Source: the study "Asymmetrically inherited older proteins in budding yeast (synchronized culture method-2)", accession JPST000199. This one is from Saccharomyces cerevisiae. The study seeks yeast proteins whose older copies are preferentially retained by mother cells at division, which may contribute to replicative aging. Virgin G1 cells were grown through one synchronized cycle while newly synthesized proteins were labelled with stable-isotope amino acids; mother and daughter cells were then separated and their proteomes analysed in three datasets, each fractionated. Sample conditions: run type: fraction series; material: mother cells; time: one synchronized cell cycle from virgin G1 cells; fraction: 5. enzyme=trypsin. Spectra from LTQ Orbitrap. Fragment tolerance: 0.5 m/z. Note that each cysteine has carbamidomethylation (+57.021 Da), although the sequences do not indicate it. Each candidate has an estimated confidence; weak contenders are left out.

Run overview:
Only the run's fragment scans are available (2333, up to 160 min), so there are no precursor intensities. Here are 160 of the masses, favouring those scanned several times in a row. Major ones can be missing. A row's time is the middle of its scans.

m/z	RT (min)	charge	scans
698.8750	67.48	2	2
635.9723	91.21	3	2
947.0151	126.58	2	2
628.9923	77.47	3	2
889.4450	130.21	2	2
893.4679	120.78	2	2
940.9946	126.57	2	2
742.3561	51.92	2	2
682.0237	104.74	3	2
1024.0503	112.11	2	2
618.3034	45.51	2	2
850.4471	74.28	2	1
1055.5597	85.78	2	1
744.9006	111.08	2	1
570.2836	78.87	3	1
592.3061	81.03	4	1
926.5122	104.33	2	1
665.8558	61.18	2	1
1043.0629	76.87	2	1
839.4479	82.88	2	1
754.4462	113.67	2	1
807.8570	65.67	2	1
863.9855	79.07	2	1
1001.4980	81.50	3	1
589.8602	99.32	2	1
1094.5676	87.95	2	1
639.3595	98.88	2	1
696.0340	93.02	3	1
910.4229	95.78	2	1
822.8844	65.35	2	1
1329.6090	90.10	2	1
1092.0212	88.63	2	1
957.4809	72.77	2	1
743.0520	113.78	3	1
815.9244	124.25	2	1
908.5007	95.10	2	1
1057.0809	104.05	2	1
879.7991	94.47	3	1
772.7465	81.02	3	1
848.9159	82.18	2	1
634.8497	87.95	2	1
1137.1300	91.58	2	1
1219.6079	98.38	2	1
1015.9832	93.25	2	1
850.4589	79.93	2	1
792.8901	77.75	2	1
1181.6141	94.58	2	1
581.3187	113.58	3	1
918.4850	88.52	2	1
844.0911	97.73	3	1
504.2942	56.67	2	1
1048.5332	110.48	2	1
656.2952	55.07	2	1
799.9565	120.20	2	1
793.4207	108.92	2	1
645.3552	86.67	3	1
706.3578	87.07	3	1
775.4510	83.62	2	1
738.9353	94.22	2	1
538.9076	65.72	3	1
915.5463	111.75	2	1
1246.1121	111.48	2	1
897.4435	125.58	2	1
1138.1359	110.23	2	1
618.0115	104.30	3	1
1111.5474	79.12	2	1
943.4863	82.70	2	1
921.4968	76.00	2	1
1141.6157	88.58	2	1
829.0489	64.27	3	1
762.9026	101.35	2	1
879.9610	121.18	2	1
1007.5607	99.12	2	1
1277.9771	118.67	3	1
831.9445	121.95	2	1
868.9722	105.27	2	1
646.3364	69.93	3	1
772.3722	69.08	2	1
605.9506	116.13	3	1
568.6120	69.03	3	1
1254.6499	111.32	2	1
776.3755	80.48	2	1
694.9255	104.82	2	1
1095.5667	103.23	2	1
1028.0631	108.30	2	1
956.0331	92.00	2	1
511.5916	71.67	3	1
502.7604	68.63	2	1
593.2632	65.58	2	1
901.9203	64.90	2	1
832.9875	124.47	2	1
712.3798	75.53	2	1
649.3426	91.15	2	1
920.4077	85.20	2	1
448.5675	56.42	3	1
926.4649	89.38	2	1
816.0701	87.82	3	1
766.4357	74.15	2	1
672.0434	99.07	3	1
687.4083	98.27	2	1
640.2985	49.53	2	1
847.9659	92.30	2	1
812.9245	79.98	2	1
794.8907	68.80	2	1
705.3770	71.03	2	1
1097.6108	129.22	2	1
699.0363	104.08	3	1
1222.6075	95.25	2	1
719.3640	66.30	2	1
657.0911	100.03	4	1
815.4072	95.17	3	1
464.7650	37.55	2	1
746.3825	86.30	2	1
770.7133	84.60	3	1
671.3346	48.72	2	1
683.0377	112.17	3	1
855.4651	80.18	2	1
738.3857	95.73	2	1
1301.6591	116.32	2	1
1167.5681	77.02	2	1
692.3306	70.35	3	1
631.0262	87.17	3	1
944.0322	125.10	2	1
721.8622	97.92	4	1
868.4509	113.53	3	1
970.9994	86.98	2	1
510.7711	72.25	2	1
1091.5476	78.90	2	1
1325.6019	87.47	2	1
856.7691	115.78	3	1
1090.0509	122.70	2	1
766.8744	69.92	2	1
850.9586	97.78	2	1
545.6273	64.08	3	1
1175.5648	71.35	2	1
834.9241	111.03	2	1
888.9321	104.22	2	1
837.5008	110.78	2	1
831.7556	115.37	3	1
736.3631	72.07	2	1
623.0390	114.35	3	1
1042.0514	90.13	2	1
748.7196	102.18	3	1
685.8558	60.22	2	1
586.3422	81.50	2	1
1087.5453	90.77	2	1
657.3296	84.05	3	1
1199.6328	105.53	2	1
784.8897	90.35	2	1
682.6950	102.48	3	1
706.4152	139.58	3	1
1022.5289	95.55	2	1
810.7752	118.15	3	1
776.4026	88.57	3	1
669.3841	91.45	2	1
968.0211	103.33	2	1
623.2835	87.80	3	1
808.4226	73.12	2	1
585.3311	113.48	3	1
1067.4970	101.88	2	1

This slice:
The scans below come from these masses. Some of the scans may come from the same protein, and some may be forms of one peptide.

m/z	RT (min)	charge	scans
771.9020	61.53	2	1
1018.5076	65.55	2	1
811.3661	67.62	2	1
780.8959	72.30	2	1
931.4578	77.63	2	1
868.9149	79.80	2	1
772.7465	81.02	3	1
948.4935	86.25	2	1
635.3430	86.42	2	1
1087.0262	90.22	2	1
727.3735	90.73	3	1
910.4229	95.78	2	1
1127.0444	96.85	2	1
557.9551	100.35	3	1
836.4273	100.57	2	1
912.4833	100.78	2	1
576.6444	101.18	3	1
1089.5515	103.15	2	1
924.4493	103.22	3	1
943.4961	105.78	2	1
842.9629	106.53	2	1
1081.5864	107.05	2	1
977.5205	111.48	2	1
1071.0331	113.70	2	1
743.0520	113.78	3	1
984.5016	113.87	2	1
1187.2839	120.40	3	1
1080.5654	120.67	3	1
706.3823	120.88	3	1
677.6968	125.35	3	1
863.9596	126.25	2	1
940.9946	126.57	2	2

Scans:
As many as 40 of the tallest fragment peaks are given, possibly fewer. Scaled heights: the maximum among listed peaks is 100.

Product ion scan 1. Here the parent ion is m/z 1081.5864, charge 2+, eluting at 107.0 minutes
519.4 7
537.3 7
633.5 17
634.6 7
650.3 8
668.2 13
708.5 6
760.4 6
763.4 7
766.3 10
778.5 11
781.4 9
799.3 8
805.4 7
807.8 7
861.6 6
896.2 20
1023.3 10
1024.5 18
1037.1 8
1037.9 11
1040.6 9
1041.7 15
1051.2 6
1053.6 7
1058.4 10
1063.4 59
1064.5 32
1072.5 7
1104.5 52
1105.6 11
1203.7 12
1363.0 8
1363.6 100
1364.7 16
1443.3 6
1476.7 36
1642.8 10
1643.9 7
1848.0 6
Labelled peaks:
* 760.4 = y7
* 861.6 = y8 +T
* 1024.5 = y9 +Y
* 1363.6 = y12 +PEL
* 1476.7 = y13 +I
* 799.3 = b8
* 896.2 = b9 +P
* 1848.0 = b17
* 668.2 = b7-H2O
* 781.4 = b8-H2O
* 1072.5 = precursor-H2O++
* 1364.7 = y12 isotope
Leading candidate: LSIVSSVIPELYTTTNEAPK (confidence 90%)
From: Protein NBA1 (NBA1, Q08229)

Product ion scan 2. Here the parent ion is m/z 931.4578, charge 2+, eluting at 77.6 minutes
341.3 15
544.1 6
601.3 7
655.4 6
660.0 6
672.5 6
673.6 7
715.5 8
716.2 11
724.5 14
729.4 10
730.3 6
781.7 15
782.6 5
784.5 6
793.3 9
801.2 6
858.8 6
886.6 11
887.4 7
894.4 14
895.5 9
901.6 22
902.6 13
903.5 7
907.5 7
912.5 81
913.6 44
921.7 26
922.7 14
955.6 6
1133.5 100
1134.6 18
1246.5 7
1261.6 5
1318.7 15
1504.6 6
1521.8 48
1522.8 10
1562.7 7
Labelled peaks:
* 341.3 = y3 +PPK
* 907.5 = y7
* 1133.5 = y9 +PE
* 1261.6 = y10 +K
* 1318.7 = y11 +G
* 660.0 = y11++
* 724.5 = y12++ +E
* 1562.7 = y13 +D
* 781.7 = y13++
* 544.1 = b4
* 601.3 = b5 +G
* 729.4 = b6 +K
* 955.6 = b8 +PE
* 1246.5 = b10 +YQ
* 1521.8 = b12 +FQ
* 715.5 = y12-H2O++
* 1504.6 = b12-NH3
* 730.3 = b6 isotope
* 1134.6 = y9 isotope
* 1522.8 = b12 isotope
Leading candidate: WIDEGKPEYQFQPPK (confidence 99%)
From: ATP-dependent RNA helicase DBP10 (DBP10, Q12389)

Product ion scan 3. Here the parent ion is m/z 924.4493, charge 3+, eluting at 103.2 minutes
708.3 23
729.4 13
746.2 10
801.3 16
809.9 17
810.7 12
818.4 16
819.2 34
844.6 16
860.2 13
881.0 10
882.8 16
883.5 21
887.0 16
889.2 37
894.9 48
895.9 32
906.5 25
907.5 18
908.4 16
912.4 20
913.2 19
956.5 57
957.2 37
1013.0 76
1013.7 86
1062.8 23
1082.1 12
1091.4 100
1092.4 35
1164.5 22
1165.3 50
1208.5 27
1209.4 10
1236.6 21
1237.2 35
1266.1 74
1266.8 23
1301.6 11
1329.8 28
Labelled peaks:
* 818.4 = y15++
* 882.8 = y16++ +E
* 956.5 = y17++ +F
* 1013.0 = y18++ +I
* 1062.8 = y19++ +V
* 1091.4 = y20++ +G
* 1164.5 = y21++ +F
* 1208.5 = y22++ +S
* 1236.6 = y23++ +G
* 1329.8 = y25++ +GE
* 887.0 = y25+++
* 1266.8 = b24++
* 708.3 = y7-NH3
* 1082.1 = y20-H2O++
* 729.4 = b8-H2O
Leading candidate: IGEGSFGVIFEGENILHSCQAQTGSK(+6) (confidence 90%)
From: Casein kinase I homolog 3 (YCK3, P39962)

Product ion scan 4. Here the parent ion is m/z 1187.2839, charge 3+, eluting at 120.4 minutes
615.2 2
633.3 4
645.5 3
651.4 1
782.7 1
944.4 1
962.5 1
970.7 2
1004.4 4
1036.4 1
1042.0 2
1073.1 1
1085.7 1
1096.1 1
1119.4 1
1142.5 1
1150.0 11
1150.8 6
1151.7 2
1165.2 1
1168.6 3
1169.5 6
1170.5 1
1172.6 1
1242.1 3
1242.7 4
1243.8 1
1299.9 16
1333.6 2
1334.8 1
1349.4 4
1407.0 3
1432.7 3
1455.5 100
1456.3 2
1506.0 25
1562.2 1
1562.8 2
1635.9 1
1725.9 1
Labelled peaks:
* 645.5 = y5
* 1432.7 = y12
* 1150.0 = y21++
* 1242.1 = y23++ +IA
* 1299.9 = y24++ +D
* 1349.4 = y25++ +V
* 1407.0 = y26++ +D
* 1455.5 = y27++ +P
* 1506.0 = y28++ +T
* 1004.4 = y28+++
* 1562.8 = y29++ +L
* 651.4 = b6
* 962.5 = b9 +PDV
* 1168.6 = y10-H2O
* 1169.5 = y10-NH3
* 633.3 = b6-H2O
* 1170.5 = y10-NH3 isotope
Leading candidate: VSSYLTPDVDIAPISQGAEAIVFTTTTHPYLPR (confidence 90%)
From: EKC/KEOPS complex subunit BUD32 (BUD32, P53323)

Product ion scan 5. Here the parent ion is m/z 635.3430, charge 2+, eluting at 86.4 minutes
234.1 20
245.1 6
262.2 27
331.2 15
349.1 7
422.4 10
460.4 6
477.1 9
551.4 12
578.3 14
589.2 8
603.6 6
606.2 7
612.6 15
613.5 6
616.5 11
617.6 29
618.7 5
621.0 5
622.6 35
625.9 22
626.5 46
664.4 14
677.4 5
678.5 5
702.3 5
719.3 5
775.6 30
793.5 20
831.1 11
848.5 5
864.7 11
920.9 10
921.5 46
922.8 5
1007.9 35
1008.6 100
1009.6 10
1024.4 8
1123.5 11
Labelled peaks:
* 422.4 = y4
* 551.4 = y5 +E
* 664.4 = y6 +I
* 793.5 = y7 +E
* 864.7 = y8 +A
* 921.5 = y9 +G
* 1008.6 = y10 +S
* 262.2 = b2 +NF
* 349.1 = b3 +S
* 477.1 = b5 +GA
* 606.2 = b6 +E
* 719.3 = b7 +I
* 848.5 = b8 +E
* 245.1 = b2-NH3
* 331.2 = b3-H2O
* 589.2 = b6-NH3
* 702.3 = b7-NH3
* 234.1 = a2
* 578.3 = y11++ or a6
* 626.5 = precursor-H2O++
* 1009.6 = y10 isotope
Leading candidate: NFSGAEIEGLVK(+6) (confidence 99%)
From: Vesicular-fusion protein SEC18 (SEC18, P18759)

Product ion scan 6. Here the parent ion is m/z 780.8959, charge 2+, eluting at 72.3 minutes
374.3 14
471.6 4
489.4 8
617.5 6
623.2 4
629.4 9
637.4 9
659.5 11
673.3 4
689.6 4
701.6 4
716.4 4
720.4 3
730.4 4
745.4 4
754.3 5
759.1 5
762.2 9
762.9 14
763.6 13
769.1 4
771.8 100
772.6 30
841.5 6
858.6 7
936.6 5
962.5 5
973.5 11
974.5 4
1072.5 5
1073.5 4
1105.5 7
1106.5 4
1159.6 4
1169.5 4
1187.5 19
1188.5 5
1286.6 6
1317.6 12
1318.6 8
Labelled peaks:
* 374.3 = y3 +LNK
* 489.4 = y4 +D
* 673.3 = y12++
* 730.4 = b7
* 973.5 = b9 +EN
* 1072.5 = b10 +V
* 1187.5 = b11 +D
* 841.5 = b8-H2O
* 1169.5 = b11-H2O
* 771.8 = precursor-H2O++
* 974.5 = b9 isotope
* 1073.5 = b10 isotope
* 1188.5 = b11 isotope
Leading candidate: KSVSNDVENVDLNK (confidence 99%)
From: Crossover junction endonuclease MMS4 (MMS4, P38257)

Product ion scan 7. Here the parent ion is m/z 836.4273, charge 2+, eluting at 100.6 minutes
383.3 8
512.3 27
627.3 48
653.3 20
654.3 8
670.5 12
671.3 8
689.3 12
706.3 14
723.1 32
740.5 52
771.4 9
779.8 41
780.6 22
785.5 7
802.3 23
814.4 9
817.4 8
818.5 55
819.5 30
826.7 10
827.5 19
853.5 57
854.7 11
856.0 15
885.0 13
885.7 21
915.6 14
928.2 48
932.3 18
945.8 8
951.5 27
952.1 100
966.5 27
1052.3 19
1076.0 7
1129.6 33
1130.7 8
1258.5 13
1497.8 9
Labelled peaks:
* 383.3 = y3 +AHR
* 512.3 = y4 +E
* 627.3 = y5 +D
* 740.5 = y6 +I
* 853.5 = y7 +I
* 966.5 = y8 +I
* 1129.6 = y9 +Y
* 1258.5 = y10 +E
* 723.1 = y11++ +W
* 779.8 = y12++ +N
* 706.3 = b5
* 1497.8 = b12
* 689.3 = b5-NH3
* 802.3 = b6-NH3
* 915.6 = b7-NH3
* 827.5 = precursor-H2O++
* 854.7 = y7 isotope
* 1130.7 = y9 isotope
Leading candidate: INWEYIIIDEAHR (confidence 99%)
From: ISWI chromatin-remodeling complex ATPase ISW1 (ISW1, P38144)

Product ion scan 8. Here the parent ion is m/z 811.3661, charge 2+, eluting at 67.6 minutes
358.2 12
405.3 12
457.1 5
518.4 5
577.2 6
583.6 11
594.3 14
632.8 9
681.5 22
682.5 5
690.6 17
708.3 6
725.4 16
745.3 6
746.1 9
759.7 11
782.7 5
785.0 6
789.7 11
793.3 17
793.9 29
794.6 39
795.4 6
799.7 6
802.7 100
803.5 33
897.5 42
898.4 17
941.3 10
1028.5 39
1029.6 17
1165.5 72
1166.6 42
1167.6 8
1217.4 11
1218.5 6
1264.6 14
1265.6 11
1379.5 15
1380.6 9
Labelled peaks:
* 405.3 = y3 +TER
* 518.4 = y4 +I
* 897.5 = y7 +SEY
* 1028.5 = y8 +M
* 1165.5 = y9 +H
* 583.6 = y9++
* 1264.6 = y10 +V
* 632.8 = y10++
* 1379.5 = y11 +D
* 690.6 = y11++
* 358.2 = b3 +NQD
* 457.1 = b4 +V
* 594.3 = b5 +H
* 725.4 = b6 +M
* 941.3 = b8 +SE
* 1217.4 = b10 +YI
* 745.3 = y12-H2O++
* 577.2 = b5-NH3
* 708.3 = b6-NH3
* 681.5 = y5 or y11-H2O++
* 802.7 = precursor-H2O++
* 898.4 = y7 isotope
* 1029.6 = y8 isotope
* 1166.6 = y9 isotope
* 1218.5 = b10 isotope
* 1265.6 = y10 isotope
* 1380.6 = y11 isotope
Leading candidate: NQDVHMSEYITER (confidence 99%)
From: MAP kinase kinase PBS2 (PBS2, P08018)

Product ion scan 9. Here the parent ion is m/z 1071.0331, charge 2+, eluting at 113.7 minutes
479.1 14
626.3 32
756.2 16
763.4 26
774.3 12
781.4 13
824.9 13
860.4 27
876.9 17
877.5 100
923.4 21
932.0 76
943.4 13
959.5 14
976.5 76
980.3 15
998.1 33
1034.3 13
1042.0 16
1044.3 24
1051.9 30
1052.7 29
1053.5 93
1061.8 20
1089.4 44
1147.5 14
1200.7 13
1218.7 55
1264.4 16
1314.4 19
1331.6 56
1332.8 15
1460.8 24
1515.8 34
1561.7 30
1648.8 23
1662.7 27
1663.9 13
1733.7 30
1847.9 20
Labelled peaks:
* 479.1 = y4
* 626.3 = y5 +F
* 763.4 = y6 +H
* 877.5 = y7 +N
* 976.5 = y8 +V
* 1089.4 = y9 +L
* 1218.7 = y10 +E
* 1331.6 = y11 +L
* 1460.8 = y12 +E
* 1561.7 = y13 +T
* 781.4 = y13++
* 1648.8 = y14 +S
* 824.9 = y14++
* 932.0 = y16++ +TL
* 923.4 = b8
* 1515.8 = b13
* 1662.7 = b14 +F
* 1733.7 = b15 +A
* 1847.9 = b16 +N
* 998.1 = b17++ +F
* 860.4 = y7-NH3
* 959.5 = y8-NH3
* 1200.7 = y10-H2O
* 1147.5 = b10-H2O
* 1061.8 = precursor-H2O++
* 1332.8 = y11 isotope
* 1663.9 = b14 isotope
Leading candidate: YDTLSTELELVNHFANFK (confidence 99%)
From: AMP deaminase (AMD1, P15274)

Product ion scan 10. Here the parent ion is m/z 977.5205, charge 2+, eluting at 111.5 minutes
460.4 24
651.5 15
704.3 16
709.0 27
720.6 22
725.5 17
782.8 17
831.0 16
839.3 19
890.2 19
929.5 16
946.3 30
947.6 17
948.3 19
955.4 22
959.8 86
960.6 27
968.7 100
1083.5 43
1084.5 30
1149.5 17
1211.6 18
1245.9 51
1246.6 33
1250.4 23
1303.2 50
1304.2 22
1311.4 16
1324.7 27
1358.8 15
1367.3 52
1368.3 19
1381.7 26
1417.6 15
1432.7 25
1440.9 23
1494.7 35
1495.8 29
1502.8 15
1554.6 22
Labelled peaks:
* 460.4 = y4
* 704.3 = y6 +MI
* 946.3 = y8 +EL
* 1083.5 = y9 +H
* 1211.6 = y10 +Q
* 1324.7 = y11 +L
* 720.6 = y12++ +D
* 1554.6 = y13 +D
* 1250.4 = b11
* 1381.7 = b12 +M
* 1494.7 = b13 +I
* 929.5 = y8-NH3
* 968.7 = precursor-H2O++
* 1084.5 = y9 isotope
* 1495.8 = b13 isotope
Leading candidate: GTQLDDLQHELMISIIK (confidence 99%)
From: Nucleoporin NUP188 (NUP188, P52593)

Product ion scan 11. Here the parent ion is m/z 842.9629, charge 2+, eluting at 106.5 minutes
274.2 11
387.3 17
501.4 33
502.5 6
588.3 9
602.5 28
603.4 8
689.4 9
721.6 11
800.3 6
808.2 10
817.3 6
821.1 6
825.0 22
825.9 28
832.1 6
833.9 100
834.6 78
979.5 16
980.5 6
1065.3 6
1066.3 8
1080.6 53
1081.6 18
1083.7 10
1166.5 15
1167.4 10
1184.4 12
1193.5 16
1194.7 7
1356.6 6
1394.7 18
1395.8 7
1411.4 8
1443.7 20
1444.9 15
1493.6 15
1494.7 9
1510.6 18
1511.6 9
Labelled peaks:
* 721.6 = y6
* 979.5 = y8 +EE
* 1080.6 = y9 +T
* 1193.5 = y10 +I
* 1443.7 = y12 +SY
* 588.3 = b5-NH3
* 689.4 = b6-NH3
* 817.3 = b7-H2O
* 833.9 = precursor-H2O++
* 980.5 = y8 isotope
* 1081.6 = y9 isotope
* 1444.9 = y12 isotope
Leading candidate: QISYITEELTNIVR(+6) (confidence 90%)
From: Midasin (MDN1, Q12019)

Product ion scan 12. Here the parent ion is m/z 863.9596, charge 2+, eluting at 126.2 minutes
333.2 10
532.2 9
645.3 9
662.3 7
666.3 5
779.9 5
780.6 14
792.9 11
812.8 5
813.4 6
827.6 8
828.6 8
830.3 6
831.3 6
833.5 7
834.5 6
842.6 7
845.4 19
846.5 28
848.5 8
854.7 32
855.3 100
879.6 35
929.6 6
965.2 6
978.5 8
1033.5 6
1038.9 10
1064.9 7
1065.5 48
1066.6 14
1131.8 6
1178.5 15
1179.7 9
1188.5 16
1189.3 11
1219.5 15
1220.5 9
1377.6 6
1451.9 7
Labelled peaks:
* 666.3 = y6
* 780.6 = y7 +N
* 879.6 = y8 +V
* 978.5 = y9 +V
* 1065.5 = y10 +S
* 1178.5 = y11 +I
* 1451.9 = y13 +SW
* 662.3 = b5
* 848.5 = b7 +SV
* 532.2 = b4-NH3
* 645.3 = b5-NH3
* 830.3 = b7-H2O
* 929.6 = b8-H2O
* 1033.5 = a9
* 855.3 = precursor-H2O++
* 1066.6 = y10 isotope
* 1179.7 = y11 isotope
Leading candidate: QFSWISVVNDLVGEK(+6) (confidence 99%)
From: Regulatory protein SIR3 (SIR3, P06701)

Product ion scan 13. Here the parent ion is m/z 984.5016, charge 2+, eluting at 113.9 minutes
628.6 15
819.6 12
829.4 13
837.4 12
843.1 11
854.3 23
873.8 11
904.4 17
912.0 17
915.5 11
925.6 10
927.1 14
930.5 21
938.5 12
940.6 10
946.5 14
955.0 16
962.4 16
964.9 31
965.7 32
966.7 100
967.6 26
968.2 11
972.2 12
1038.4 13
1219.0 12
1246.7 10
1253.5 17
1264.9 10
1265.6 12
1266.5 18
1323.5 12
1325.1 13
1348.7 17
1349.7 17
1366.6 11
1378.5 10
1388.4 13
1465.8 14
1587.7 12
Labelled peaks:
* 1038.4 = y9
* 1253.5 = y11 +NT
* 1366.6 = y12 +I
* 1465.8 = y13 +V
* 829.4 = b9
* 930.5 = b10 +T
* 1587.7 = b16
* 1348.7 = y12-H2O
* 1349.7 = y12-NH3
Leading candidate: SGSLSAVINTLDAETQSFK (confidence 99%)
From: Midasin (MDN1, Q12019)

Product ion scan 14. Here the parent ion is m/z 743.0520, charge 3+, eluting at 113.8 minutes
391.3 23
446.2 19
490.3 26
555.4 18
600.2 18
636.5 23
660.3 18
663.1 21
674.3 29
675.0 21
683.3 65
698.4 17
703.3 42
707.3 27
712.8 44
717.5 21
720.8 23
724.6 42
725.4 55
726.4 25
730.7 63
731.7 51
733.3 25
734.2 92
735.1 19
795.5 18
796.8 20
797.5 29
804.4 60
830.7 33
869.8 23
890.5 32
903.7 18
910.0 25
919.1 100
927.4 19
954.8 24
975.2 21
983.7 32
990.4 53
Labelled peaks:
* 391.3 = y3 +EDK
* 490.3 = y4 +V
* 717.5 = y6 +NL
* 804.4 = y7 +S
* 903.7 = y8 +V
* 990.4 = y9 +S
* 683.3 = y13++
* 796.8 = y15++ +ID
* 663.1 = b12++
* 712.8 = b13++ +V
* 869.8 = b16++ +SNL
* 919.1 = b17++ +V
* 983.7 = b18++ +E
* 910.0 = b17-H2O++
Leading candidate: WTPHLIDFGLGSVSNLVEDK (confidence 90%)
From: EKC/KEOPS complex subunit BUD32 (BUD32, P53323)

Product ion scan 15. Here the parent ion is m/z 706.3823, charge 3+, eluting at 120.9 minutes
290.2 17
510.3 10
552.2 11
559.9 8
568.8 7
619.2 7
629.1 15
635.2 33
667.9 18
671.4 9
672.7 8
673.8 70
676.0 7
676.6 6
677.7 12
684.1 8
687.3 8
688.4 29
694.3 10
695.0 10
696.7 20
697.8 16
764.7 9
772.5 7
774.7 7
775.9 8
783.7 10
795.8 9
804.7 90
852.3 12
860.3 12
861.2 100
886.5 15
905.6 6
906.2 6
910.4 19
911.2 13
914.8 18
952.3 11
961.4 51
Labelled peaks:
* 671.4 = y5
* 772.5 = y6 +T
* 886.5 = y7 +N
* 619.2 = y10++ +THI
* 676.0 = y11++ +I
* 775.9 = y13++ +EA
* 804.7 = y14++ +G
* 861.2 = y15++ +I
* 910.4 = y16++ +V
* 961.4 = y17++ +T
* 510.3 = b5
* 952.3 = y17-H2O++
* 559.9 = b11++ or y9-H2O++
* 673.8 = b13++ or y18+++
Leading candidate: VPTVIGEAITHINTLFDDR(+6) (confidence 99%)
From: Trehalose synthase complex regulatory subunit TPS3 (TPS3, P38426)

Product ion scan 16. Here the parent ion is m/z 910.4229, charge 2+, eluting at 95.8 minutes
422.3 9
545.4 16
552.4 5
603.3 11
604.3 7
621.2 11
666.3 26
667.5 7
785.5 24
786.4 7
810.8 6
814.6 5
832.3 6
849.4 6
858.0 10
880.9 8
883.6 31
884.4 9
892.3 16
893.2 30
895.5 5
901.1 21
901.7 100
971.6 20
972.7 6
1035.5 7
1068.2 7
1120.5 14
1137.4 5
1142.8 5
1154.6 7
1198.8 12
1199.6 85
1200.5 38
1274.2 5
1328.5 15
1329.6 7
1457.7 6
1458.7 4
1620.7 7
Labelled peaks:
* 785.5 = y7
* 971.6 = y8 +W
* 1199.6 = y10 +PM
* 1328.5 = y11 +E
* 1457.7 = y12 +E
* 1620.7 = y13 +Y
* 810.8 = y13++
* 621.2 = b5
* 849.4 = b7 +PM
* 1035.5 = b8 +W
* 603.3 = b5-H2O
* 832.3 = b7-NH3
* 1120.5 = a9
* 901.7 = precursor-H2O++
* 786.4 = y7 isotope
* 972.7 = y8 isotope
* 1200.5 = y10 isotope
* 1329.6 = y11 isotope
* 1458.7 = y12 isotope
Leading candidate: QAYEEPMWLNFNGSK(+6) (confidence 90%)
From: Tricalbin-3 (TCB3, Q03640)

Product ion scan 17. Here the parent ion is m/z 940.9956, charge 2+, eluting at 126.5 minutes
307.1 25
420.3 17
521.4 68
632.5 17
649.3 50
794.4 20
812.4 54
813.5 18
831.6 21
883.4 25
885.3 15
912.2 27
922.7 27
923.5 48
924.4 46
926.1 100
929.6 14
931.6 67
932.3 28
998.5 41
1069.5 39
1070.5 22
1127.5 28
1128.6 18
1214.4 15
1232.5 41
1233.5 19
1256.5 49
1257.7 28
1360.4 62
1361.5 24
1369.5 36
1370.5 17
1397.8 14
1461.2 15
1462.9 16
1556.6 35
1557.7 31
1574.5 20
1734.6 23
Labelled peaks:
* 307.1 = y2 +CK
* 420.3 = y3 +I
* 521.4 = y4 +T
* 649.3 = y5 +Q
* 812.4 = y6 +Y
* 998.5 = y7 +W
* 1127.5 = y8 +E
* 1256.5 = y9 +E
* 1369.5 = y10 +I
* 883.4 = b8
* 1069.5 = b9 +W
* 1232.5 = b10 +Y
* 1360.4 = b11 +Q
* 794.4 = y6-H2O
* 1214.4 = b10-H2O
* 931.6 = precursor-H2O++
* 813.5 = y6 isotope
* 1070.5 = b9 isotope
* 1128.6 = y8 isotope
* 1233.5 = b10 isotope
* 1257.7 = y9 isotope
* 1361.5 = b11 isotope
* 1370.5 = y10 isotope
Leading candidate: LILTAIEEWYQTICK (confidence 99%)
From: ADP-ribosylation factor-binding protein GGA2 (GGA2, P38817)

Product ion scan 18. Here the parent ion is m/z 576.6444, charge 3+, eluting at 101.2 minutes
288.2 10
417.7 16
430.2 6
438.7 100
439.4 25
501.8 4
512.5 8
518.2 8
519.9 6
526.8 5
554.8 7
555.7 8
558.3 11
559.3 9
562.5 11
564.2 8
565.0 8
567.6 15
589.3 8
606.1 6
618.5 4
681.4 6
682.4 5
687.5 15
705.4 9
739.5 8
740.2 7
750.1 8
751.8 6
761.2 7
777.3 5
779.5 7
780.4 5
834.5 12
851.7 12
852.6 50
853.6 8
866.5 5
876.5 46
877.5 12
Labelled peaks:
* 288.2 = y2 +LR
* 739.5 = y6
* 705.4 = b6
* 438.7 = b8++ +VA
* 567.6 = y10-H2O++
* 687.5 = b6-H2O
* 512.5 = y4 or y9++
Leading candidate: LDHNPKVANNIHSLR (confidence 40%); else anything else (confidence 60%)
From: Exodeoxyribonuclease 1 (EXO1, P39875), if the peptide is right

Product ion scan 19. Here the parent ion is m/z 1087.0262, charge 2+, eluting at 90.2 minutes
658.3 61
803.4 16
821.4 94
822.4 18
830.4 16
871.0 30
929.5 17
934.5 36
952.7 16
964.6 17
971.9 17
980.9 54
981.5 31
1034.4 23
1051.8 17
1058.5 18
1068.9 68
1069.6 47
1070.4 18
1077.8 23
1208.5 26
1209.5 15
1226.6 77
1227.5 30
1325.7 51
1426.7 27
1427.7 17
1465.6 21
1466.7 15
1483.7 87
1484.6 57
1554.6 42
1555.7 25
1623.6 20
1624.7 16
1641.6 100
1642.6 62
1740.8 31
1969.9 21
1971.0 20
Labelled peaks:
* 658.3 = y6
* 821.4 = y7 +Y
* 934.5 = y8 +L
* 1226.6 = y10 +EY
* 1325.7 = y11 +V
* 1426.7 = y12 +T
* 1483.7 = y13 +G
* 1554.6 = y14 +A
* 1641.6 = y15 +S
* 1740.8 = y16 +V
* 871.0 = y16++
* 952.7 = y17++ +Y
* 980.9 = y18++ +G
* 1969.9 = b18
* 803.4 = y7-H2O
* 1208.5 = y10-H2O
* 1465.6 = y13-H2O
* 971.9 = y18-H2O++
* 830.4 = b9-H2O
* 929.5 = b10-H2O
* 1058.5 = b11-H2O
* 822.4 = y7 isotope
* 1227.5 = y10 isotope
* 1427.7 = y12 isotope
* 1466.7 = y13-H2O isotope
* 1484.6 = y13 isotope
* 1555.7 = y14 isotope
* 1642.6 = y15 isotope
* 1971.0 = b18 isotope
Leading candidate: LVGYVSAGTVEYLYSHDDGK (confidence 99%)
From: Acetyl-CoA carboxylase (ACC1, Q00955)

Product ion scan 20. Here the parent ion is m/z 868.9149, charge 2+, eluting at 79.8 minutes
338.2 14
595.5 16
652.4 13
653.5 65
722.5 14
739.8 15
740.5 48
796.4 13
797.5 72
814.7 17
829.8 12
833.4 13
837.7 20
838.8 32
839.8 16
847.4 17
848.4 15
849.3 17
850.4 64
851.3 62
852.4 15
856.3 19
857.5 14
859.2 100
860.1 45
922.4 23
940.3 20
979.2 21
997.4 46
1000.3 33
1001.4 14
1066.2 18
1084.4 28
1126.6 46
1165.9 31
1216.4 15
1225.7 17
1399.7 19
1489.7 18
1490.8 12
Labelled peaks:
* 653.5 = y5
* 740.5 = y6 +S
* 797.5 = y7 +G
* 1126.6 = y10 +EEA
* 1225.7 = y11 +V
* 940.3 = b8
* 997.4 = b9 +G
* 1084.4 = b10 +S
* 722.5 = y6-H2O
* 922.4 = b8-H2O
Leading candidate: TCSYVEEAGSPLVYR(+6) (confidence 90%)
From: DNA-directed RNA polymerase II subunit RPB9 (RPB9, P27999)

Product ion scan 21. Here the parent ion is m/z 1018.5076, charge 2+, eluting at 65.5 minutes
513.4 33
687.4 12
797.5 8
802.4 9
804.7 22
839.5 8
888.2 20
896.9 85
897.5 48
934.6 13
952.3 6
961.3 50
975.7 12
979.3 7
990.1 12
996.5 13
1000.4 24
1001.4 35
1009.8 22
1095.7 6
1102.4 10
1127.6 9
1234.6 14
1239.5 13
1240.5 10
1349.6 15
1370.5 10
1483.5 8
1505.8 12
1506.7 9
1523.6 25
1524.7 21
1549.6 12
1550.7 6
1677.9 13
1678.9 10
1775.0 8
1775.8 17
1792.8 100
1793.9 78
Labelled peaks:
* 687.4 = y6
* 802.4 = y7 +D
* 1102.4 = y10 +GQD
* 1239.5 = y11 +H
* 1370.5 = y12 +M
* 1483.5 = y13 +I
* 961.3 = y17++
* 797.5 = b7
* 934.6 = b8 +H
* 1234.6 = b11 +GQD
* 1349.6 = b12 +D
* 1677.9 = b15 +TIN
* 952.3 = y17-H2O++
* 839.5 = b15++ or y15-H2O++
* 896.9 = y16++ or b16++
* 1775.8 = b16-NH3 or y16-NH3
* 1792.8 = y16 or b16
* 1009.8 = precursor-H2O++
* 1240.5 = y11 isotope
* 1678.9 = b15 isotope
Leading candidate: DKPVIIMHGQDDTINDPK (confidence 99%)
From: Monoglyceride lipase (YJU3, P28321)

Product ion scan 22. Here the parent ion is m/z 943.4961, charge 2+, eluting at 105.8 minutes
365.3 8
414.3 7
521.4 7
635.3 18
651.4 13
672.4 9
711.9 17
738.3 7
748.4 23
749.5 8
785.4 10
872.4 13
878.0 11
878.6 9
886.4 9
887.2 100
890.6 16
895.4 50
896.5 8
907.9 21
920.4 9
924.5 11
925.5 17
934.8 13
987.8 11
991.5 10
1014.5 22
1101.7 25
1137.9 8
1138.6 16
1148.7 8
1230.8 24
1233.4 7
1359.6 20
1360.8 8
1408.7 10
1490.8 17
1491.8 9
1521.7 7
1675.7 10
Labelled peaks:
* 1014.5 = y9
* 1101.7 = y10 +S
* 1230.8 = y11 +E
* 1490.8 = y13 +ME
* 1675.7 = y16 +GGA
* 887.2 = y17++ +P
* 785.4 = b8
* 872.4 = b9 +S
* 878.0 = y17-H2O++
* 1359.6 = b13 or y12
* 934.8 = precursor-H2O++
* 1491.8 = y13 isotope
Leading candidate: IPGGAMEESLFINGVAFK(+6) (confidence 90%)
From: T-complex protein 1 subunit eta (CCT7, P42943)

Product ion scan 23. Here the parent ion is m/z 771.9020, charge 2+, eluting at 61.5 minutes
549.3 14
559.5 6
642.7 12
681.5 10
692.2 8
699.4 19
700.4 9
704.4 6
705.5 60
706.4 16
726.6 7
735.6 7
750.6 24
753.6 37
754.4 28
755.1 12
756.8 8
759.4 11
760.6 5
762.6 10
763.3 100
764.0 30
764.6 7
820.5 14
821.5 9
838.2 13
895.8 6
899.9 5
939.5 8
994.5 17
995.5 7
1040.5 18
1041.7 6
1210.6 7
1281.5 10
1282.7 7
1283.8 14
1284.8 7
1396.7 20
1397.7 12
Labelled peaks:
* 549.3 = y5
* 939.5 = y8 +LDR(+6)
* 1040.5 = y9 +T
* 1283.8 = y11 +NE
* 642.7 = y11++
* 692.2 = y12++ +V
* 994.5 = b8
* 699.4 = b6-H2O
* 763.3 = precursor-H2O++
* 700.4 = b6-H2O isotope
* 995.5 = b8 isotope
* 1041.7 = y9 isotope
* 1284.8 = y11 isotope
Leading candidate: CVNETLDR(+6)PLADK(+6) (confidence 65%); else anything else (confidence 35%)
From: rDNA transcriptional regulator POL5 (POL5, P39985), if the peptide is right

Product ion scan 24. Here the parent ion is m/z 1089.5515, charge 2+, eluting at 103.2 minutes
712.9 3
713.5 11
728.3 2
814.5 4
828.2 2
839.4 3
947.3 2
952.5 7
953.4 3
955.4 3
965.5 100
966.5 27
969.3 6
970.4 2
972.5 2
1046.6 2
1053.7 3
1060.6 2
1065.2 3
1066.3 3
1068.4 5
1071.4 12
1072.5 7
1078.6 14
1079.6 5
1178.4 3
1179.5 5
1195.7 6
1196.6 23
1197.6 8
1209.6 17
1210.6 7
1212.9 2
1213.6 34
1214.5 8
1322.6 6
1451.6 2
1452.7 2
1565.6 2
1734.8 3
Labelled peaks:
* 965.5 = y8
* 1078.6 = y9 +I
* 1209.6 = y10 +M
* 1322.6 = y11 +I
* 1451.6 = y12 +E
* 1565.6 = y13 +N
* 969.3 = b8
* 1213.6 = b10 +MI
* 1734.8 = b14
* 1060.6 = y9-H2O
* 839.4 = b7-NH3
* 952.5 = b8-NH3
* 1195.7 = b10-H2O
* 1196.6 = b10-NH3
* 953.4 = b8-NH3 isotope
* 966.5 = y8 isotope
* 970.4 = b8 isotope
* 1079.6 = y9 isotope
* 1197.6 = b10-NH3 isotope
* 1210.6 = y10 isotope
* 1214.5 = b10 isotope
* 1452.7 = y12 isotope
Leading candidate: LQNEQNEIMIPNFYSPLK (confidence 90%)
From: Probable di- and tripeptidase DUG2 (DUG2, P38149)

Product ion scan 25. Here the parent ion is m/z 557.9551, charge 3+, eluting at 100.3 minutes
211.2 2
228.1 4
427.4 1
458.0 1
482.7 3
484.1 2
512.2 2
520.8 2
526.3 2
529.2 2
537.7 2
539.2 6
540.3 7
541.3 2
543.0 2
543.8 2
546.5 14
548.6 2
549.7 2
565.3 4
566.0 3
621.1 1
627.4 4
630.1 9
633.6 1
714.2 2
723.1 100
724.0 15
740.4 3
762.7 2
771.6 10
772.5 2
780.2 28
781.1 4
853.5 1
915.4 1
Same neutral mass as scan 7, in a different charge state and at about the same time. The peaks in common include that scan's y4, y5, y6, y11++ and y12++.
Labelled peaks:
* 512.2 = y4
* 627.4 = y5 +D
* 740.4 = y6 +I
* 565.3 = y9++ +YII
* 630.1 = y10++ +E
* 723.1 = y11++ +W
* 780.2 = y12++ +N
* 228.1 = b2 +IN
* 543.0 = b4 +WE
Leading candidate: INWEYIIIDEAHR (confidence 99%)
From: ISWI chromatin-remodeling complex ATPase ISW1 (ISW1, P38144)

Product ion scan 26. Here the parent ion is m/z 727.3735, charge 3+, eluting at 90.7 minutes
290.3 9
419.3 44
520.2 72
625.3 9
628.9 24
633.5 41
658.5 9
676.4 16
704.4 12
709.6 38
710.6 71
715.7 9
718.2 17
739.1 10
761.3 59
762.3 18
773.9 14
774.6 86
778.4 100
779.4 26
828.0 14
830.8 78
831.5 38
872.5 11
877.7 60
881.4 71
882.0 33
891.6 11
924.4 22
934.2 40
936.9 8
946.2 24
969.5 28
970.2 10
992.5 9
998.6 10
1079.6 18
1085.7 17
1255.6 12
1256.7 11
Labelled peaks:
* 709.6 = y12++
* 778.4 = y13++ +H
* 877.7 = y15++ +VV
* 934.2 = y16++ +I
* 969.5 = y17++ +A
* 625.3 = b7
* 828.0 = y14++ or b16++
Leading candidate: GGQAIVVHPDYLYGAITEDR(+6) (confidence 80%); else anything else (confidence 20%)
From: Fatty acid synthase subunit alpha (FAS2, P19097), if the peptide is right

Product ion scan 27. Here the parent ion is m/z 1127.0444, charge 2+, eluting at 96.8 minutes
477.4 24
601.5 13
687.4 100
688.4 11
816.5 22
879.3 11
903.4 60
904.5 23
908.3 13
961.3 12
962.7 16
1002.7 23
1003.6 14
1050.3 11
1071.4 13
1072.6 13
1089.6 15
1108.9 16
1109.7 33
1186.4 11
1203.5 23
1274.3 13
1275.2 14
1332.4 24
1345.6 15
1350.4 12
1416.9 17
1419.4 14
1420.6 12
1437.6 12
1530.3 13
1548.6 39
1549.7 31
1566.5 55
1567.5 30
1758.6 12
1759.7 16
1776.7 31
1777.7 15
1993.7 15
Labelled peaks:
* 477.4 = y4
* 687.4 = y6 +PI
* 816.5 = y7 +E
* 903.4 = y8 +S
* 1002.7 = y9 +V
* 1089.6 = y10 +S
* 1203.5 = y11 +N
* 1345.6 = y13 +AA
* 1416.9 = y14 +A
* 962.7 = y19++
* 908.3 = b9
* 1050.3 = b11 +AA
* 1350.4 = b14 +NSV
* 1437.6 = b15 +S
* 1566.5 = b16 +E
* 1776.7 = b18 +PI
* 1993.7 = b20 +GC
* 1072.6 = y10-NH3
* 1186.4 = y11-NH3
* 961.3 = b10-H2O
* 1332.4 = b14-H2O
* 1548.6 = b16-H2O
* 1759.7 = b18-NH3
* 688.4 = y6 isotope
* 904.5 = y8 isotope
* 1003.6 = y9 isotope
* 1549.7 = b16-H2O isotope
* 1567.5 = b16 isotope
* 1777.7 = b18 isotope
Leading candidate: SIEMTGAFAAANSVSEPIGCIK (confidence 99%)
From: Tricalbin-3 (TCB3, Q03640)

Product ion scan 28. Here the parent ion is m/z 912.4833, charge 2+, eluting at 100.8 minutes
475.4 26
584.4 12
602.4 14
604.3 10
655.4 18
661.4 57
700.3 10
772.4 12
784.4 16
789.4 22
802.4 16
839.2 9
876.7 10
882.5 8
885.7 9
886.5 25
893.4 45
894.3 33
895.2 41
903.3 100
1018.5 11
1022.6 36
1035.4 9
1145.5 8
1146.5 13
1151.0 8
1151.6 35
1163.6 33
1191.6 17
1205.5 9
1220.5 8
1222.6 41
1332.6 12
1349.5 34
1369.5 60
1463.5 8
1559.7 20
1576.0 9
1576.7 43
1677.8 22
Labelled peaks:
* 475.4 = y4
* 604.3 = y5 +E
* 661.4 = y6 +G
* 789.4 = y7 +Q
* 876.7 = y8 +S
* 839.2 = y15++
* 1035.4 = b9
* 1163.6 = b10 +Q
* 1220.5 = b11 +G
* 1349.5 = b12 +E
* 1677.8 = b15 +SLK
* 772.4 = y7-NH3
* 1145.5 = b10-H2O
* 1146.5 = b10-NH3
* 1332.6 = b12-NH3
* 903.3 = precursor-H2O++
Leading candidate: FIIAECITSQGESLKK (confidence 90%)
From: Membrane-anchored lipid-binding protein LAM1 (LAM1, P38851)

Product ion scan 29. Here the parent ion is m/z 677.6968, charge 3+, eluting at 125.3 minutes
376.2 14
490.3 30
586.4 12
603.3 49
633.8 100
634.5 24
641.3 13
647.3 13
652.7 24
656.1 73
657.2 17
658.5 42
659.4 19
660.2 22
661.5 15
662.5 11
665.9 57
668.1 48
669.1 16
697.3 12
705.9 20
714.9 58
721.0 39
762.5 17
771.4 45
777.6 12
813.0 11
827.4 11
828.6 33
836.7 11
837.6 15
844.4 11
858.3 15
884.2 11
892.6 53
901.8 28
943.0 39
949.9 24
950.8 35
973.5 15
Labelled peaks:
* 376.2 = y4
* 490.3 = y5 +N
* 603.3 = y6 +L
* 844.4 = y8 +QL
* 973.5 = y9 +E
* 858.3 = b7
* 658.5 = b11++
* 714.9 = b12++ +L
* 771.4 = b13++ +L
* 828.6 = b14++ +N
* 892.6 = b16++ +GA
* 943.0 = b17++ +T
* 827.4 = y8-NH3
* 705.9 = b12-H2O++
* 762.5 = b13-H2O++
Leading candidate: KEENILMSIEQLLNGATK (confidence 99%)
From: Nucleoporin NIC96 (NIC96, P34077)

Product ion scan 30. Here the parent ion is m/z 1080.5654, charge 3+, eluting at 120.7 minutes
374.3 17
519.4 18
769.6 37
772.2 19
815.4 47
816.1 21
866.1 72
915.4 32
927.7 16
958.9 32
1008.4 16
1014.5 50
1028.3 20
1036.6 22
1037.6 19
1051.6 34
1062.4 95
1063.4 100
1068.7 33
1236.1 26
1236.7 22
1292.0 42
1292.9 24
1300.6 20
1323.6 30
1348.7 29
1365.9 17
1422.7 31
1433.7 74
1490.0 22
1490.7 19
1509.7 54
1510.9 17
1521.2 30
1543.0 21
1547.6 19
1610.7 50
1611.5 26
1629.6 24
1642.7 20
Labelled peaks:
* 374.3 = y3 +LNK
* 927.7 = y9
* 772.2 = y14++
* 1629.6 = y15 +S
* 815.4 = y15++
* 866.1 = y16++ +T
* 915.4 = y17++ +V
* 958.9 = y18++ +S
* 1008.4 = y19++ +V
* 1236.1 = y23++
* 1300.6 = y24++ +E
* 1365.9 = y25++ +M
* 1422.7 = y26++ +I
* 1521.2 = y28++ +PV
* 1323.6 = b12
* 1509.7 = b14 +SV
* 1610.7 = b15 +T
* 1292.0 = b24++
* 1348.7 = b25++ +I
* 1433.7 = b27++ +GL
* 1490.0 = b28++ +L
* 1547.6 = b29++ +N
* 1510.9 = b14 isotope
* 1611.5 = b15 isotope
Leading candidate: AQPVIMEPIMNVSVTSPNEFQGNVIGLLNK (confidence 90%)
From: Elongation factor G, mitochondrial (MEF1, P25039)

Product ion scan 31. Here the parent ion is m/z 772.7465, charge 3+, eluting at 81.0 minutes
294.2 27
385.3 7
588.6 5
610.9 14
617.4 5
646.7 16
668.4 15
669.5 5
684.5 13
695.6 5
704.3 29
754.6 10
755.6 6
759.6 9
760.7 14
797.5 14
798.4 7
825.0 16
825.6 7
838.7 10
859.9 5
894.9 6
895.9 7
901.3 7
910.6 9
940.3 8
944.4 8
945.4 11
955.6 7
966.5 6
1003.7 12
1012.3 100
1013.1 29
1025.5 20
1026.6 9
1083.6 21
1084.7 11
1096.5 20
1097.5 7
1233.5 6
Labelled peaks:
* 617.4 = y5
* 588.6 = y9++
* 646.7 = y10++ +D
* 894.9 = y15++
* 1025.5 = b10
* 910.6 = b9-H2O
* 1026.6 = b10 isotope
Leading candidate: GLPFIGKSKPDYQMHLNSKR (confidence 90%)
From: Protein MRG3-like (YKL133C, P36066)

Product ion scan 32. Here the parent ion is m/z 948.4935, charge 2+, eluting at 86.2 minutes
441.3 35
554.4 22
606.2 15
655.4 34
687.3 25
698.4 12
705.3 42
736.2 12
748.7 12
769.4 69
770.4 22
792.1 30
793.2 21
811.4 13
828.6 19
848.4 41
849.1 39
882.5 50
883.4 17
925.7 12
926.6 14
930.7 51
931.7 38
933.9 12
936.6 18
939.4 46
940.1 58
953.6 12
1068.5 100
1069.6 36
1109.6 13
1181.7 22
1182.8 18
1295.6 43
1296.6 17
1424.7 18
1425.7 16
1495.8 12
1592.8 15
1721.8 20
Labelled peaks:
* 441.3 = y3 +HER
* 554.4 = y4 +L
* 655.4 = y5 +T
* 769.4 = y6 +N
* 882.5 = y7 +L
* 953.6 = y8 +A
* 1068.5 = y9 +D
* 1181.7 = y10 +L
* 1295.6 = y11 +N
* 1424.7 = y12 +E
* 1495.8 = y13 +A
* 748.7 = y13++
* 792.1 = y14++ +S
* 848.4 = y15++ +L
* 828.6 = b8
* 1592.8 = b15
* 1721.8 = b16 +E
* 698.4 = b7-NH3
* 811.4 = b8-NH3
* 1109.6 = b11-H2O
* 687.3 = a7
* 939.4 = precursor-H2O++
* 770.4 = y6 isotope
* 883.4 = y7 isotope
* 1069.6 = y9 isotope
* 1182.8 = y10 isotope
* 1296.6 = y11 isotope
* 1425.7 = y12 isotope
Leading candidate: TVLSAENLDALNTLHER (confidence 99%)
From: Putative mitochondrial carnitine O-acetyltransferase (YAT1, P80235)

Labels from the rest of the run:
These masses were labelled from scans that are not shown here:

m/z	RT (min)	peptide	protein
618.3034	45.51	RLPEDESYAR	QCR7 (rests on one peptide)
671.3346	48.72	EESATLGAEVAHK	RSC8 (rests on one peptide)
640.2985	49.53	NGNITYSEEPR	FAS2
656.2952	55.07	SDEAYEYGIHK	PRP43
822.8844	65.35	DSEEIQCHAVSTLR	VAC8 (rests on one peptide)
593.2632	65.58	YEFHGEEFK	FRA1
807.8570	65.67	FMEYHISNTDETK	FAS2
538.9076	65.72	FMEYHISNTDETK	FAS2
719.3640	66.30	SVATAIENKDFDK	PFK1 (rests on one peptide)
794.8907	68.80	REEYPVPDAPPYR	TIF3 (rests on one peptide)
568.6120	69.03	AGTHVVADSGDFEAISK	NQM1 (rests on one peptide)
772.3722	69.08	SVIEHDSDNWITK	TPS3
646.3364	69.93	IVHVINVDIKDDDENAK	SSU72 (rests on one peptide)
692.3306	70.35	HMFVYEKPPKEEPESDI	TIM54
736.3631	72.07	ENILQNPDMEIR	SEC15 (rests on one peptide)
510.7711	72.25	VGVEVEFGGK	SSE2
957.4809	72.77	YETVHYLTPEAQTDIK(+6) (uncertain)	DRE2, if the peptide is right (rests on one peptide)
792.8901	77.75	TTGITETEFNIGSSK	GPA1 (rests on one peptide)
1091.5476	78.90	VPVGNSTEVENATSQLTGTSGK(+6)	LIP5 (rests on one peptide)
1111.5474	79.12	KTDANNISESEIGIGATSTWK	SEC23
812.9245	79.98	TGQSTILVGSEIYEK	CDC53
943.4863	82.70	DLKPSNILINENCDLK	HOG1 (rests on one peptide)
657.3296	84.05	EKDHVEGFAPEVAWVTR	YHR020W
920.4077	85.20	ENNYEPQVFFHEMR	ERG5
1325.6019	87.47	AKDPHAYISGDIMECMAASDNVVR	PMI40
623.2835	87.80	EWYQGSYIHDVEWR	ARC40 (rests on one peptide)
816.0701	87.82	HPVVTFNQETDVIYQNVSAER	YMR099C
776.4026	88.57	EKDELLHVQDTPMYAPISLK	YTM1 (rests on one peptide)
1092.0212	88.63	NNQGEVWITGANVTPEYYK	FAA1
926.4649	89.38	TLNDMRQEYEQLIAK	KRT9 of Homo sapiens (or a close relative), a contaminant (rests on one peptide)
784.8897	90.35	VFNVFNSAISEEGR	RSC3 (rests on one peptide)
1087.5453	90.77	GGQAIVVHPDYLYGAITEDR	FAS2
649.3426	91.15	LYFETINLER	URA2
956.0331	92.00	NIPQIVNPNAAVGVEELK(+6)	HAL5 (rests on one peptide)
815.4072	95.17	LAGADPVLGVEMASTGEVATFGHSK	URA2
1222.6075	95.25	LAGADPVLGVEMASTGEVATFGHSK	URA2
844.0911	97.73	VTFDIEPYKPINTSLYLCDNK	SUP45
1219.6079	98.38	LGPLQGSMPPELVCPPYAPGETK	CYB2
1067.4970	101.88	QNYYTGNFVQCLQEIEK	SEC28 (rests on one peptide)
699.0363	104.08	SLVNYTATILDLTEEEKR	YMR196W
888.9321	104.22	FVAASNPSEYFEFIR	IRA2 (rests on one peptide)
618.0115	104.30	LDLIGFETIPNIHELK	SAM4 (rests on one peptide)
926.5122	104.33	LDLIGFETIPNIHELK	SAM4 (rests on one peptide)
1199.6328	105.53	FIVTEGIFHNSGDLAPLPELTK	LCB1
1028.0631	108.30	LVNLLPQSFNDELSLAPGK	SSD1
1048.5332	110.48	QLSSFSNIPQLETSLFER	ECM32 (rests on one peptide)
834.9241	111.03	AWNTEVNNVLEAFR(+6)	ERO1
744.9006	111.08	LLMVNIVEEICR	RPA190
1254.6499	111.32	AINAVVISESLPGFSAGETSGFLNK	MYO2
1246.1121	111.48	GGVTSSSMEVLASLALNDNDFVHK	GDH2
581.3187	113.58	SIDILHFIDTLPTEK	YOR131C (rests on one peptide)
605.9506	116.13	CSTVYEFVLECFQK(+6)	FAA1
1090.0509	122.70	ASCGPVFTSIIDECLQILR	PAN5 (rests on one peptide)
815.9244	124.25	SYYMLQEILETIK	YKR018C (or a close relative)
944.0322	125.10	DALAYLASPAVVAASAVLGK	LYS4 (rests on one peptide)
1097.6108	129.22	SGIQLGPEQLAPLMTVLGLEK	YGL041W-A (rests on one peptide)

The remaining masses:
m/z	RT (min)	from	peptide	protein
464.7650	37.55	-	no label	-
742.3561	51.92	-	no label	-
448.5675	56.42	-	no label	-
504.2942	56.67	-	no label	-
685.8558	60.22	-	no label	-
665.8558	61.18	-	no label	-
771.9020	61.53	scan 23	CVNETLDR(+6)PLADK(+6) (uncertain)	POL5, if the peptide is right
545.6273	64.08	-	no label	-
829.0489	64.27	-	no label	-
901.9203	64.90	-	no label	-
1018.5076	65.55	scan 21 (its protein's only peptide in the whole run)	DKPVIIMHGQDDTINDPK	YJU3 (rests on one peptide)
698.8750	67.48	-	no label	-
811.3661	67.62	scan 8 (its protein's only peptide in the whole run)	NQDVHMSEYITER	PBS2 (rests on one peptide)
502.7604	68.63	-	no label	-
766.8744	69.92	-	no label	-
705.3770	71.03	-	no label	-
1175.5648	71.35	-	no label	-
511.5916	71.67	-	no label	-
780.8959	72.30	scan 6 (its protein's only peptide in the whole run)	KSVSNDVENVDLNK	MMS4 (rests on one peptide)
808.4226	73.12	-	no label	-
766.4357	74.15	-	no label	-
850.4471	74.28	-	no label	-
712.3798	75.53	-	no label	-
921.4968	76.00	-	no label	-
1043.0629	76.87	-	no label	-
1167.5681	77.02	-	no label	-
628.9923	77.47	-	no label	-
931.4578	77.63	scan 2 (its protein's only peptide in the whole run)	WIDEGKPEYQFQPPK	DBP10 (rests on one peptide)
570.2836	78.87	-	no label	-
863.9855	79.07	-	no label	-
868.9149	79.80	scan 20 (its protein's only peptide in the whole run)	TCSYVEEAGSPLVYR(+6)	RPB9 (rests on one peptide)
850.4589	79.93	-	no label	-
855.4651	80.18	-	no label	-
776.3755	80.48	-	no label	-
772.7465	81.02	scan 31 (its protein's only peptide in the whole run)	GLPFIGKSKPDYQMHLNSKR	YKL133C (rests on one peptide)
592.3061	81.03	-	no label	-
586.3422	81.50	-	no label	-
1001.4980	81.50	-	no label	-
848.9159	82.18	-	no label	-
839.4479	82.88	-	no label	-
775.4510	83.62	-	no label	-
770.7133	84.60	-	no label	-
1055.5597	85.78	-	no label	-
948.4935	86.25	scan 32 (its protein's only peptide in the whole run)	TVLSAENLDALNTLHER	YAT1 (rests on one peptide)
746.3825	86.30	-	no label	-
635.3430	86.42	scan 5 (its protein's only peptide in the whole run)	NFSGAEIEGLVK(+6)	SEC18 (rests on one peptide)
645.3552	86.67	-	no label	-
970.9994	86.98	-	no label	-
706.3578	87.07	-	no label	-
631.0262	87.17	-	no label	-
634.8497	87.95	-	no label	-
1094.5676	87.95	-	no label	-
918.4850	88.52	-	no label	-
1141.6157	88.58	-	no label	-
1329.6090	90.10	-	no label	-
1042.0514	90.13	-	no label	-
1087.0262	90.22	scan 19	LVGYVSAGTVEYLYSHDDGK	ACC1
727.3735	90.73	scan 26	GGQAIVVHPDYLYGAITEDR(+6) (uncertain)	FAS2, if the peptide is right
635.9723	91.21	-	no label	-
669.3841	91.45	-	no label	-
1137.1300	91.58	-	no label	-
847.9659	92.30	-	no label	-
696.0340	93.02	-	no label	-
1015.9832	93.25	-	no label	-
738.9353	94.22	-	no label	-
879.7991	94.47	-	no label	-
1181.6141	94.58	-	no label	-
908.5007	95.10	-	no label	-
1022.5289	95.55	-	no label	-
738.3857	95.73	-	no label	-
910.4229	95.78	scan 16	QAYEEPMWLNFNGSK(+6)	TCB3
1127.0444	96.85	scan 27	SIEMTGAFAAANSVSEPIGCIK	TCB3
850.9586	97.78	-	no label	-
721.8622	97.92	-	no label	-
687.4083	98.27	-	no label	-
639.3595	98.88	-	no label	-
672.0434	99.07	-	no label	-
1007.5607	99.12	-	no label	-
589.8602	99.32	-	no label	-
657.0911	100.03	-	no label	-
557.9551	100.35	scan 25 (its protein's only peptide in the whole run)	INWEYIIIDEAHR	ISW1 (rests on one peptide)
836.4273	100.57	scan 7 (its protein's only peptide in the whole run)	INWEYIIIDEAHR	ISW1 (rests on one peptide)
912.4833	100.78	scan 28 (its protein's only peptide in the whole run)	FIIAECITSQGESLKK	LAM1 (rests on one peptide)
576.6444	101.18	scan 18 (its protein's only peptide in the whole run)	LDHNPKVANNIHSLR (only a guess)	EXO1, if the peptide is right (rests on one peptide)
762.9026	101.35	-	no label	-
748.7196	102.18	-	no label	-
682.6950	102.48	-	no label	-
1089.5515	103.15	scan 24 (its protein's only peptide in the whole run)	LQNEQNEIMIPNFYSPLK	DUG2 (rests on one peptide)
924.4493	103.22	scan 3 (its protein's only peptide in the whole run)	IGEGSFGVIFEGENILHSCQAQTGSK(+6)	YCK3 (rests on one peptide)
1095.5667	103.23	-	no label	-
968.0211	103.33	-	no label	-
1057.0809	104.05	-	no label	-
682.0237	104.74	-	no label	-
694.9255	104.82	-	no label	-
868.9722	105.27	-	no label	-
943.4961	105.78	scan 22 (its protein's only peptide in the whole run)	IPGGAMEESLFINGVAFK(+6)	CCT7 (rests on one peptide)
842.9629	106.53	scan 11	QISYITEELTNIVR(+6)	MDN1
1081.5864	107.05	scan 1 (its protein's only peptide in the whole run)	LSIVSSVIPELYTTTNEAPK	NBA1 (rests on one peptide)
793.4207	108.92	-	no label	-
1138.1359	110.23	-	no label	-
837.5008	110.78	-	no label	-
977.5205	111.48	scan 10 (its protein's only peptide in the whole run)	GTQLDDLQHELMISIIK	NUP188 (rests on one peptide)
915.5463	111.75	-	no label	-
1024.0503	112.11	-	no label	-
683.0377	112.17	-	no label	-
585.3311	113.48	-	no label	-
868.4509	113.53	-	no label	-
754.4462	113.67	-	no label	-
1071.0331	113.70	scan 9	YDTLSTELELVNHFANFK	AMD1
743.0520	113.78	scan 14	WTPHLIDFGLGSVSNLVEDK	BUD32
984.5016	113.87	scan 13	SGSLSAVINTLDAETQSFK	MDN1
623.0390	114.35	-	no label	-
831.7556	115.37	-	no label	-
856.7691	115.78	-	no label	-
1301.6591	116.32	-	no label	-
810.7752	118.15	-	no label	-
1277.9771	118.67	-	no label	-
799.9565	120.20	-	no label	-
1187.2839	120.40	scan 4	VSSYLTPDVDIAPISQGAEAIVFTTTTHPYLPR	BUD32
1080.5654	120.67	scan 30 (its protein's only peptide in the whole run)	AQPVIMEPIMNVSVTSPNEFQGNVIGLLNK	MEF1 (rests on one peptide)
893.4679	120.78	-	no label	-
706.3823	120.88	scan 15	VPTVIGEAITHINTLFDDR(+6)	TPS3
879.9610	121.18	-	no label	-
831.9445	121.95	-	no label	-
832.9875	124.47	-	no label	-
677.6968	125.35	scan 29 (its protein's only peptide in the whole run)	KEENILMSIEQLLNGATK	NIC96 (rests on one peptide)
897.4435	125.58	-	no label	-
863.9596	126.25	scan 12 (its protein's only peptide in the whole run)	QFSWISVVNDLVGEK(+6)	SIR3 (rests on one peptide)
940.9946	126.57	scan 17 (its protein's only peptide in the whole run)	LILTAIEEWYQTICK	GGA2 (rests on one peptide)
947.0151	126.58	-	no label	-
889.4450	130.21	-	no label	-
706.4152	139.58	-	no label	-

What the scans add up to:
- Scans 4 and 14: 2 peptides of EKC/KEOPS complex subunit BUD32 (BUD32, P53323). These scans cover residues 9-41 and 176-195 of its 261 residues.
- Scans 11 and 13: 2 peptides of Midasin (MDN1, Q12019). These scans cover residues 2101-2114 and 3254-3272 of its 4910 residues.
- Scans 16 and 27: 2 peptides of Tricalbin-3 (TCB3, Q03640). These scans cover residues 780-801 and 1096-1110 of its 1545 residues.